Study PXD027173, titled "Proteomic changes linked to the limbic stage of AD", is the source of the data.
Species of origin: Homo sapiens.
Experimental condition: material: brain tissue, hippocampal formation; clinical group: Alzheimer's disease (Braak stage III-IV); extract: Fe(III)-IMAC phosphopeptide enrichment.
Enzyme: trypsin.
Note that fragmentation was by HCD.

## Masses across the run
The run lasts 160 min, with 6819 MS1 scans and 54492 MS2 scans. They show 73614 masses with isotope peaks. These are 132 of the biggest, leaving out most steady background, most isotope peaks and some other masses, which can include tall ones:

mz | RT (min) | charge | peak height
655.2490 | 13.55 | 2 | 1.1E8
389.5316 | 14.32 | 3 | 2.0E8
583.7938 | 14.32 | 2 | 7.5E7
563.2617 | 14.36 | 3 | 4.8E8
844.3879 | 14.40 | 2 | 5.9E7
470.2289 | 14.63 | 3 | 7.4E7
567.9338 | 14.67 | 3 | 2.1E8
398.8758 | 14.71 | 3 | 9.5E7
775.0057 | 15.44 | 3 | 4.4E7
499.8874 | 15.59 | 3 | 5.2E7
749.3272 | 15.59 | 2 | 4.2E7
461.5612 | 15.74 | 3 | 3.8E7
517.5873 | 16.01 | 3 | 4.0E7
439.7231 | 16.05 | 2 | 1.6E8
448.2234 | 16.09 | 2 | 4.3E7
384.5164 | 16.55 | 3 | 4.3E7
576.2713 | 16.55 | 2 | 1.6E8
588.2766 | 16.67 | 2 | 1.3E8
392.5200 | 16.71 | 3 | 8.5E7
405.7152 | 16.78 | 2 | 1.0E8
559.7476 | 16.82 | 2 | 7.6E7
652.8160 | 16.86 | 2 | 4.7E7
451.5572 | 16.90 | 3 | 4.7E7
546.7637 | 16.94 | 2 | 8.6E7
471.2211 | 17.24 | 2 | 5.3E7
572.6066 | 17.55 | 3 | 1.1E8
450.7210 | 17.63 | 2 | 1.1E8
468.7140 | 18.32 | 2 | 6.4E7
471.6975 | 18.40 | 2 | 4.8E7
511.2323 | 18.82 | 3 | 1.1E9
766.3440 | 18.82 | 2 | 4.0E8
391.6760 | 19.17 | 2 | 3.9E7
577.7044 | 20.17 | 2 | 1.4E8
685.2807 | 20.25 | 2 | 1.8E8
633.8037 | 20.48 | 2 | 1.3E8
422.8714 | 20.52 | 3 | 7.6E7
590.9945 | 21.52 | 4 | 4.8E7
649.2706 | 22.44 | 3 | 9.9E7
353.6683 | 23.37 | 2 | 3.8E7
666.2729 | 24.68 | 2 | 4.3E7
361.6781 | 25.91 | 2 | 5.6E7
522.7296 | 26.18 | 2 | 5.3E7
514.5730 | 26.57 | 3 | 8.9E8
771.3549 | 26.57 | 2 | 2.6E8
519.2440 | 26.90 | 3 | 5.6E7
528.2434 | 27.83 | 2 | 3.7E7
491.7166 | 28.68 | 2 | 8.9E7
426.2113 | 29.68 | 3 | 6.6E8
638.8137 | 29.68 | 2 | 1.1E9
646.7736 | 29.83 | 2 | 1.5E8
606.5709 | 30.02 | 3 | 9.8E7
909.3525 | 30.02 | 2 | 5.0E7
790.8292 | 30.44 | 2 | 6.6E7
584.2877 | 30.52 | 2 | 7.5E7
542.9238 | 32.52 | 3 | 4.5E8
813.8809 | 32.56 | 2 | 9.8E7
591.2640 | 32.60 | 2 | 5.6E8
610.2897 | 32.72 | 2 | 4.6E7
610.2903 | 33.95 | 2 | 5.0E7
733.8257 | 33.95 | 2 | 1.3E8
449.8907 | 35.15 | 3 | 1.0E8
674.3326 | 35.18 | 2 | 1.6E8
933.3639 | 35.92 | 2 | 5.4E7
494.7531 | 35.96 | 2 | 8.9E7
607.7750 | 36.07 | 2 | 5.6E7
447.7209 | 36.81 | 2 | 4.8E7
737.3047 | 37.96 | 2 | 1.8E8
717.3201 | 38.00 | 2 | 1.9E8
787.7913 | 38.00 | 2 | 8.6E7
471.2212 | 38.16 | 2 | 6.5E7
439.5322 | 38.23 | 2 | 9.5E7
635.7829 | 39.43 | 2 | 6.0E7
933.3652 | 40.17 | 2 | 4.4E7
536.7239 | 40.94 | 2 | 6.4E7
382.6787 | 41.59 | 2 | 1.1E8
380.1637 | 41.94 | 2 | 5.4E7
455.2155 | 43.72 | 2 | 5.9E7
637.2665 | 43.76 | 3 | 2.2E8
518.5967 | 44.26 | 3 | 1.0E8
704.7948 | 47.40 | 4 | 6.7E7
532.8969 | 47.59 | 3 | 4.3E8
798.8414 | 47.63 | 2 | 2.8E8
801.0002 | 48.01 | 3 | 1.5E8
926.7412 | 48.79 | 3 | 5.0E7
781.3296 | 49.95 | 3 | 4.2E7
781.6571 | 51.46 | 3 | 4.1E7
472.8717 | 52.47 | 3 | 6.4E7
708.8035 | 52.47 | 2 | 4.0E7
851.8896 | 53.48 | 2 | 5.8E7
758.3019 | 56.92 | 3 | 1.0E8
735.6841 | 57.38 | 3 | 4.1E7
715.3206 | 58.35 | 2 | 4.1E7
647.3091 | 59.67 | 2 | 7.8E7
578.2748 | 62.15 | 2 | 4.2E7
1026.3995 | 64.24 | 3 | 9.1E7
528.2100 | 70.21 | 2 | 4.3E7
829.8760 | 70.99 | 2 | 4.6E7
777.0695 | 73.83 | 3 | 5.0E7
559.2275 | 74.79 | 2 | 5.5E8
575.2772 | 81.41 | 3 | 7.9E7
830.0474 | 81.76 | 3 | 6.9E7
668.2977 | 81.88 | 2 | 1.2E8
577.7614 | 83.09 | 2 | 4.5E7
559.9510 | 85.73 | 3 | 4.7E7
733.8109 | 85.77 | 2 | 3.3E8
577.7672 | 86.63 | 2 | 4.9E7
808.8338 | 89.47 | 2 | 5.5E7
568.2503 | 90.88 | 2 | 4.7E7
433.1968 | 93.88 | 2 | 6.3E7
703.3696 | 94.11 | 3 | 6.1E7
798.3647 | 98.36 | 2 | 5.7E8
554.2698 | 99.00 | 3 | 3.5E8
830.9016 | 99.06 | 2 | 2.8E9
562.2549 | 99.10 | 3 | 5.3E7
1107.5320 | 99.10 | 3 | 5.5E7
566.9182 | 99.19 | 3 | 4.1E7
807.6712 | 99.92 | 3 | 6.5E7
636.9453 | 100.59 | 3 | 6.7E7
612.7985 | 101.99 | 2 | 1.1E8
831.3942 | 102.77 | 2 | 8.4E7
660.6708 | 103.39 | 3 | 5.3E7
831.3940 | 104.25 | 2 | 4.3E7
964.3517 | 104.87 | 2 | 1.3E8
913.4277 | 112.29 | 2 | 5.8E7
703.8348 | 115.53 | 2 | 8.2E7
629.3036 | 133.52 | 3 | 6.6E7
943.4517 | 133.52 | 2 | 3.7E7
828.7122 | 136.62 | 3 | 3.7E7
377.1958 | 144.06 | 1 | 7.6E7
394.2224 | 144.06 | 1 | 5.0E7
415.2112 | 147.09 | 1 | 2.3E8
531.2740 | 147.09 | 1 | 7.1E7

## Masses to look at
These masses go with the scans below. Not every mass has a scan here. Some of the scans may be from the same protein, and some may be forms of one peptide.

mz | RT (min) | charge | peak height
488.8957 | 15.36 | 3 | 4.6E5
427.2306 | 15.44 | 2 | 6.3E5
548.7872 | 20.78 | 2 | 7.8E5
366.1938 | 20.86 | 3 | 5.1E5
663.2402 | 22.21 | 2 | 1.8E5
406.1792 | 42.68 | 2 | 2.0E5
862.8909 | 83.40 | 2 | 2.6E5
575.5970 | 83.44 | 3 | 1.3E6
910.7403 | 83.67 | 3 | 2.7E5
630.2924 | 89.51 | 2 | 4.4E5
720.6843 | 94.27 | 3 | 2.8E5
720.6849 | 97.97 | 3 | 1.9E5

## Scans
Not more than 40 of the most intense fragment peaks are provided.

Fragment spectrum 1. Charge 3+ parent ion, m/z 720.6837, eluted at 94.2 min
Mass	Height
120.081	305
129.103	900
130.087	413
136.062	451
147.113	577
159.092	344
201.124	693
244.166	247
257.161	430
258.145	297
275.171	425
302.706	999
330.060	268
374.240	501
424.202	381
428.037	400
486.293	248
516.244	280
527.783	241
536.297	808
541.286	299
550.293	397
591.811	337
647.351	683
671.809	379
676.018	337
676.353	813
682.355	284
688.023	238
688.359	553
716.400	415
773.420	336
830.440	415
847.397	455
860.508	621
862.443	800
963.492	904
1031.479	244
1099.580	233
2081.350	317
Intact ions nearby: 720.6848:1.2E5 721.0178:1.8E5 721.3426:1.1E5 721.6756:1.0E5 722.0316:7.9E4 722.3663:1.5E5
Best match: KPTEFIGGVT[+79.9663]STSQSWVQK
Estimated confidence: probable
Lower-ranked matches: KPTEFIGGVTS[+79.9663]TSQSWVQK [outside chance]
The peaks do not settle the modification site.
Source protein: Band 4.1-like protein 3 (EPB41L3, Q9Y2J2)
Fragment assignments, taking the likeliest candidate:
| m/z | ion |
|---|---|
| 963.492 | y8 |
| 129.103 | y1-H2O |
| 862.443 | y7 |
| 647.351 | y5 |
| 147.113 | y1 |
| 688.359 | prec-H3PO4+++ 13C |
| 374.240 | y3 |
| 257.161 | y2-H2O |
| 275.171 | y2 |
| 716.400 | b6 |
| 830.440 | b8 |
| 130.087 | y1-NH3 |
| 550.293 | b11-H3PO4++ |
| 159.092 | immonium W |
| 773.420 | b7 |
| 120.081 | immonium F |
| 258.145 | y2-NH3 |
| 688.023 | prec-H3PO4+++ |
| 1099.580 | b11-H3PO4 |

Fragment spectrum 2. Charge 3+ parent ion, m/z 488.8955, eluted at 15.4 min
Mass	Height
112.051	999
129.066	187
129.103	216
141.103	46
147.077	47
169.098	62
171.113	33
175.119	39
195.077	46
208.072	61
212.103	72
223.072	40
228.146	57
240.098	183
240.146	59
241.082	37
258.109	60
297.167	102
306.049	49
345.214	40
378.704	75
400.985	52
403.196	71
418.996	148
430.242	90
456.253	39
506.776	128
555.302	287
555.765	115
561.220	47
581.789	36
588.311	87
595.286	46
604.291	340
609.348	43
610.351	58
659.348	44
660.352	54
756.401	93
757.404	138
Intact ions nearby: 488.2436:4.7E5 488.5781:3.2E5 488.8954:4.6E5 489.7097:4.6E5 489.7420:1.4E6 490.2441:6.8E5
Best match: EQPPTSGKQS[+79.9663]PTK
Estimated confidence: favoured
Lower-ranked matches: EQPPTS[+79.9663]GKQSPTK [outside chance]; EQPPT[+79.9663]SGKQSPTK [outside chance]
The peaks do not settle the modification site.
Source protein: Nitric oxide synthase 1 (NOS1, P29475)
Fragment assignments, taking the likeliest candidate:
| m/z | ion |
|---|---|
| 604.291 | y11++ |
| 555.302 | y11-H3PO4++ |
| 129.103 | y1-H2O |
| 240.098 | b2-H2O |
| 506.776 | y10-H3PO4++ |
| 555.765 | y10++ |
| 403.196 | y11+++ |
| 258.109 | b2 |
| 595.286 | y11-H2O++ |
| 345.214 | y3 |
| 241.082 | b2-NH3 |

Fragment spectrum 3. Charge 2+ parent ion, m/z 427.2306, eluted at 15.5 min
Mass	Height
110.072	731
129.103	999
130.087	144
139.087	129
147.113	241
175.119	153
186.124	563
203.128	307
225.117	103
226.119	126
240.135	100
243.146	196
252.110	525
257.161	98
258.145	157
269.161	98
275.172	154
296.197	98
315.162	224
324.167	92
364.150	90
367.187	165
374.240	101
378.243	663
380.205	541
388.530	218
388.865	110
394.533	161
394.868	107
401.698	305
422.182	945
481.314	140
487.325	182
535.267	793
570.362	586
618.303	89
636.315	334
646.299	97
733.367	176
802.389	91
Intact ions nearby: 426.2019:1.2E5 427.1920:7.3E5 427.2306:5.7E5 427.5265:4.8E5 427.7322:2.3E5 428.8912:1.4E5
Best match: GKT[+79.9663]LVQK
Estimated confidence: secure
Source protein: Protein kinase C delta type (PRKCD, Q05655)
Fragment assignments:
| m/z | ion |
|---|---|
| 129.103 | y1-H2O |
| 378.243 | prec-H3PO4++ |
| 570.362 | y5-H3PO4 |
| 186.124 | b2 |
| 147.113 | y1 |
| 487.325 | y4 |
| 258.145 | y2-NH3 |
| 275.172 | y2 |
| 130.087 | y1-NH3 |
| 481.314 | b5-H3PO4 |
| 374.240 | y3 |
| 257.161 | y2-H2O |
| 269.161 | b3-H3PO4 |

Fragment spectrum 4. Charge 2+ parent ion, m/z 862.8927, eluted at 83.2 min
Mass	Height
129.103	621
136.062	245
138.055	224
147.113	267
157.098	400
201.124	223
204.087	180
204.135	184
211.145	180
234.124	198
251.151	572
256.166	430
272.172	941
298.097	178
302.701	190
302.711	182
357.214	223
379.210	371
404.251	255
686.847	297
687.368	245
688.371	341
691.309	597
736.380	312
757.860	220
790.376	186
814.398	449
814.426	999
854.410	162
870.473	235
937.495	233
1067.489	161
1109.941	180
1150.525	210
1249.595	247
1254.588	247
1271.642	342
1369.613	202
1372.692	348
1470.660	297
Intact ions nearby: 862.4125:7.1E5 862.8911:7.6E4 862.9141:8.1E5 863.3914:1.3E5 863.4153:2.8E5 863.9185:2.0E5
Best match: LHQVT[+79.9663]FEVPTC[+57.0215]EGK
Estimated confidence: probable
Source protein: Synaptoporin (SYNPR, Q8TBG9)
Fragment assignments:
| m/z | ion |
|---|---|
| 129.103 | y1-H2O |
| 691.309 | y6 |
| 251.151 | b2 |
| 379.210 | b3 |
| 147.113 | y1 |
| 790.376 | y7 |
| 204.135 | y2 |

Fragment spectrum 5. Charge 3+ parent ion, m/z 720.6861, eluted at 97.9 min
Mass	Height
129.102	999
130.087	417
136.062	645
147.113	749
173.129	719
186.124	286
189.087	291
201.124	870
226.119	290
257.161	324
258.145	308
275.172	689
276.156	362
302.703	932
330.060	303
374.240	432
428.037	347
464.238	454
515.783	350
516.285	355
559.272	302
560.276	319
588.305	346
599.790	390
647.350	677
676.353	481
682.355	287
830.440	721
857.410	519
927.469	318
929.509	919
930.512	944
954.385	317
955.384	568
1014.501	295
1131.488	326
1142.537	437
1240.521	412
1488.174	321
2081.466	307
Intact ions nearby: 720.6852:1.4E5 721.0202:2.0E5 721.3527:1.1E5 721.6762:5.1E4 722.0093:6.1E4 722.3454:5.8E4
Best match: KPTEFIGGVTSTS[+79.9663]QSWVQK
Estimated confidence: uncertain
Lower-ranked matches: KPTEFIGGVTS[+79.9663]TSQSWVQK [outside chance]; KPTEFIGGVTST[+79.9663]SQSWVQK [outside chance]
The peaks do not settle the modification site.
Source protein: Band 4.1-like protein 3 (EPB41L3, Q9Y2J2)
Fragment assignments, taking the likeliest candidate:
| m/z | ion |
|---|---|
| 129.102 | y1-H2O |
| 930.512 | b9 13C |
| 929.509 | b9 |
| 147.113 | y1 |
| 830.440 | b8 |
| 275.172 | y2 |
| 647.350 | y5 |
| 374.240 | y3 |
| 130.087 | y1-NH3 |
| 516.285 | b10++ 13C |
| 515.783 | b10++ |
| 588.305 | internal PTEFI |
| 257.161 | y2-H2O |
| 258.145 | y2-NH3 |

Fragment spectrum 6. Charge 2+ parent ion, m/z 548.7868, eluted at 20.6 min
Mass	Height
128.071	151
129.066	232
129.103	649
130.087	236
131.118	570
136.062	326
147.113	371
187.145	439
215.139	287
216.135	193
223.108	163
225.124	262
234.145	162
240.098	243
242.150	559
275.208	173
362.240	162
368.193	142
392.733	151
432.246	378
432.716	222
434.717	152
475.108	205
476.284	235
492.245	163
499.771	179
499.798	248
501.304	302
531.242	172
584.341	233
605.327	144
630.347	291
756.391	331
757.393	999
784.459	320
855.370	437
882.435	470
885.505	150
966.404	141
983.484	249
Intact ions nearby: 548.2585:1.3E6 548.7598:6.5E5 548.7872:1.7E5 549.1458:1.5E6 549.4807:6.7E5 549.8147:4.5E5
Best match: ITTVT[+79.9663]PEKK
Estimated confidence: probable
Source protein: Band 4.1-like protein 3 (EPB41L3, Q9Y2J2)
Fragment assignments:
| m/z | ion |
|---|---|
| 129.103 | y1-H2O |
| 242.150 | y4-H2O++ |
| 882.435 | y7 |
| 187.145 | a2 |
| 147.113 | y1 |
| 784.459 | y7-H3PO4 |
| 501.304 | y4 |
| 215.139 | b2 |
| 983.484 | y8 |
| 499.798 | prec-H3PO4++ |
| 130.087 | y1-NH3 |
| 584.341 | y5-H3PO4 |
| 432.716 | y7-H2O++ |
| 275.208 | y2 |
| 492.245 | y8++ |
| 392.733 | y7-H3PO4++ |
| 885.505 | y8-H3PO4 |

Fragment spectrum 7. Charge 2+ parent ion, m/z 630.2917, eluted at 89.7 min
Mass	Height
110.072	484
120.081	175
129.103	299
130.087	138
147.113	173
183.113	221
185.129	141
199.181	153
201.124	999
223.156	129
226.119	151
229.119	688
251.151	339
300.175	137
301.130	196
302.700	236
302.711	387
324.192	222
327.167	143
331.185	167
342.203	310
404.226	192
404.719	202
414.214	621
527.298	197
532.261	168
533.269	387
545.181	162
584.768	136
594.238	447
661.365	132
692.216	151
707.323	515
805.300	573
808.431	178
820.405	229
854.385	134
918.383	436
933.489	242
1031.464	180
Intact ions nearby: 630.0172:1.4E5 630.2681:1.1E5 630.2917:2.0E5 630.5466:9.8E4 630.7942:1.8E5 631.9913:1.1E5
Best match: EVLLLM[+15.9949]S[+79.9663]AC[+57.0215]K
Estimated confidence: secure
Source protein: Synaptoporin (SYNPR, Q8TBG9)
Fragment assignments:
| m/z | ion |
|---|---|
| 201.124 | a2 |
| 229.119 | b2 |
| 805.300 | y6 |
| 707.323 | y6-H3PO4 |
| 594.238 | y5-H3PO4 |
| 918.383 | y7 |
| 342.203 | b3 |
| 129.103 | y1-H2O |
| 933.489 | y8-H3PO4 |
| 820.405 | y7-H3PO4 |
| 324.192 | b3-H2O |
| 1031.464 | y8 |
| 147.113 | y1 |
| 545.181 | y4 |
| 692.216 | y5 |
| 130.087 | y1-NH3 |
| 854.385 | y7-CH4SO |

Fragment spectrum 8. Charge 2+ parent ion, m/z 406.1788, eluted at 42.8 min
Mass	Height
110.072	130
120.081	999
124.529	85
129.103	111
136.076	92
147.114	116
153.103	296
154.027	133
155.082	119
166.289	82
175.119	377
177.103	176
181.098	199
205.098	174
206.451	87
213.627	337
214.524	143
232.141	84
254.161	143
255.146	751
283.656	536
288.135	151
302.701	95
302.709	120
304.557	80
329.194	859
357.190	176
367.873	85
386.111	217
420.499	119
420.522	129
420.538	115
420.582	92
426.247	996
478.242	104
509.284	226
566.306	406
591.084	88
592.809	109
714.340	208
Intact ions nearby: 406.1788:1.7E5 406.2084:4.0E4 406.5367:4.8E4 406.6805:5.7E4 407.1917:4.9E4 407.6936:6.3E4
Best match: FGT[+79.9663]PPGR
Estimated confidence: secure
Source protein: Kazrin (KAZN, Q674X7)
Fragment assignments:
| m/z | ion |
|---|---|
| 120.081 | immonium F |
| 426.247 | y4 |
| 329.194 | y3 |
| 255.146 | y5-H3PO4++ |
| 283.656 | y6-H3PO4++ |
| 566.306 | y6-H3PO4 |
| 175.119 | y1 |
| 213.627 | y4++ |
| 509.284 | y5-H3PO4 |
| 386.111 | b3 |
| 357.190 | prec-H3PO4++ |
| 177.103 | a2 |
| 205.098 | b2 |
| 288.135 | b3-H3PO4 |
| 155.082 | internal PG |
| 232.141 | y2 |

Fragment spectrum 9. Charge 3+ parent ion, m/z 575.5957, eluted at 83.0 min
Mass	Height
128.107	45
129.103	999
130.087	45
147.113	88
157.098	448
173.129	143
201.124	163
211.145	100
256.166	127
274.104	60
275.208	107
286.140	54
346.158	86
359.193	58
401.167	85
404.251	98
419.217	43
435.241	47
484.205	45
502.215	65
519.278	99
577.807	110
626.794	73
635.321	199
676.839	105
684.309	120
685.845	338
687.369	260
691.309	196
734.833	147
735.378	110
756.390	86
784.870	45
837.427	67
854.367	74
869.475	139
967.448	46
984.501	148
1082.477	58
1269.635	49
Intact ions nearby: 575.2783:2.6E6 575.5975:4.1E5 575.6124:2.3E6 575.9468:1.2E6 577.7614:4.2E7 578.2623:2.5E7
Best match: LHQVT[+79.9663]FEVPTC[+57.0215]EGK
Estimated confidence: uncertain
Source protein: Synaptoporin (SYNPR, Q8TBG9), if the peptide is right
Fragment assignments:
| m/z | ion |
|---|---|
| 129.103 | y1-H2O |
| 691.309 | y6 |
| 147.113 | y1 |
| 346.158 | y6++ |
| 837.427 | b7-H3PO4 |
| 130.087 | y1-NH3 |
| 419.217 | b7-H3PO4++ |

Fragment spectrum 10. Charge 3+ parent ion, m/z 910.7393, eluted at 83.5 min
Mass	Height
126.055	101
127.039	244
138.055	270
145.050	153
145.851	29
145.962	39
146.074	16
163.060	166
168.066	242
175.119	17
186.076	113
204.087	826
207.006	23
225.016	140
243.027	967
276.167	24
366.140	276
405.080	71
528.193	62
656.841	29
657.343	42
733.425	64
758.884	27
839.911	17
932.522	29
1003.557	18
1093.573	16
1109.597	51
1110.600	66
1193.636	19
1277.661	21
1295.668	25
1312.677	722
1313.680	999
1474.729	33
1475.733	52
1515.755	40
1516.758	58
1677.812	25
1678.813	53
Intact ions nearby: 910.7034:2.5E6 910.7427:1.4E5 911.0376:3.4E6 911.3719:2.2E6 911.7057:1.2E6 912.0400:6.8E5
Best match: VVHASGDASY[+79.9663]SAGDSGDAAAQPAFTGIK
Estimated confidence: outside chance
Lower-ranked matches: VVHASGDASYSAGDS[+79.9663]GDAAAQPAFTGIK [outside chance]; VVHASGDAS[+79.9663]YSAGDSGDAAAQPAFTGIK [outside chance]; VVHAS[+79.9663]GDASYSAGDSGDAAAQPAFTGIK [outside chance]
The peaks do not settle the modification site.
Source protein: Band 4.1-like protein 3 (EPB41L3, Q9Y2J2), if the peptide is right
Fragment assignments, taking the likeliest candidate:
| m/z | ion |
|---|---|
| 733.425 | y7 |
| 932.522 | y9 |
| 1003.557 | y10 |

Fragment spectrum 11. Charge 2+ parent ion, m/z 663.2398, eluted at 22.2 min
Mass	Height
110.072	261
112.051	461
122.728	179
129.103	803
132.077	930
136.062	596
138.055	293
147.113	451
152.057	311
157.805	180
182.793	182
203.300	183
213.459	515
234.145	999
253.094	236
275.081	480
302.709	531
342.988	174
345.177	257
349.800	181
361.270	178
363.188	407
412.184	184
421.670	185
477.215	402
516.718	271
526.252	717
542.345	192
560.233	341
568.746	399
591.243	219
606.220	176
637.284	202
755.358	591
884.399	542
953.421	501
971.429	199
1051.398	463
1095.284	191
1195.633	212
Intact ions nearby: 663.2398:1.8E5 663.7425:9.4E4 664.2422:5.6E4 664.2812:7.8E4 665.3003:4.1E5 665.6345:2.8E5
Best match: NC[+57.0215]S[+79.9663]ETQYESK
Estimated confidence: secure
Source protein: 14-3-3 protein gamma (YWHAG, P61981)
Fragment assignments:
| m/z | ion |
|---|---|
| 234.145 | y2 |
| 129.103 | y1-H2O |
| 526.252 | y4 |
| 755.358 | y6 |
| 884.399 | y7 |
| 953.421 | y8-H3PO4 |
| 275.081 | b2 |
| 1051.398 | y8 |
| 147.113 | y1 |
| 363.188 | y3 |
| 477.215 | y8-H3PO4++ |
| 345.177 | y3-H2O |
| 637.284 | y5-NH3 |
| 606.220 | y9++ |

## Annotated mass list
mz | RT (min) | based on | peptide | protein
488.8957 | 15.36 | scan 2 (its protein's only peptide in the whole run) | EQPPTSGKQS[+79.9663]PTK (site uncertain) | NOS1 (rests on one peptide)
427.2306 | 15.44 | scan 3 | GKT[+79.9663]LVQK | PRKCD
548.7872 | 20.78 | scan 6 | ITTVT[+79.9663]PEKK | EPB41L3
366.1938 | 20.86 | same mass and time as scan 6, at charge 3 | ITTVT[+79.9663]PEKK | EPB41L3
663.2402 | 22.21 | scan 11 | NC[+57.0215]S[+79.9663]ETQYESK | YWHAG
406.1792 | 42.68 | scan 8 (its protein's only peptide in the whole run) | FGT[+79.9663]PPGR | KAZN (rests on one peptide)
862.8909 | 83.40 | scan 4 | LHQVT[+79.9663]FEVPTC[+57.0215]EGK | SYNPR
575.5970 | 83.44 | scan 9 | LHQVT[+79.9663]FEVPTC[+57.0215]EGK (uncertain) | SYNPR, if the peptide is right
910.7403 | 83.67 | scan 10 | VVHASGDASY[+79.9663]SAGDSGDAAAQPAFTGIK (only a guess) | EPB41L3, if the peptide is right
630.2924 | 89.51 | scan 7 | EVLLLM[+15.9949]S[+79.9663]AC[+57.0215]K | SYNPR
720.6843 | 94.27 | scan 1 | KPTEFIGGVT[+79.9663]STSQSWVQK (site uncertain) | EPB41L3
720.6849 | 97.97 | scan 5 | KPTEFIGGVTSTS[+79.9663]QSWVQK (site uncertain) | EPB41L3

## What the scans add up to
- Scans 1, 5 and 6: 2 peptides of Band 4.1-like protein 3 (EPB41L3, Q9Y2J2). These scans cover residues 465-473 and 807-825 of its 1087 residues. Scan 10 may belong here too.
- Scans 4 and 7: 2 peptides of Synaptoporin (SYNPR, Q8TBG9). These scans cover residues 51-64 and 150-159 of its 265 residues. Scan 9 may belong here too.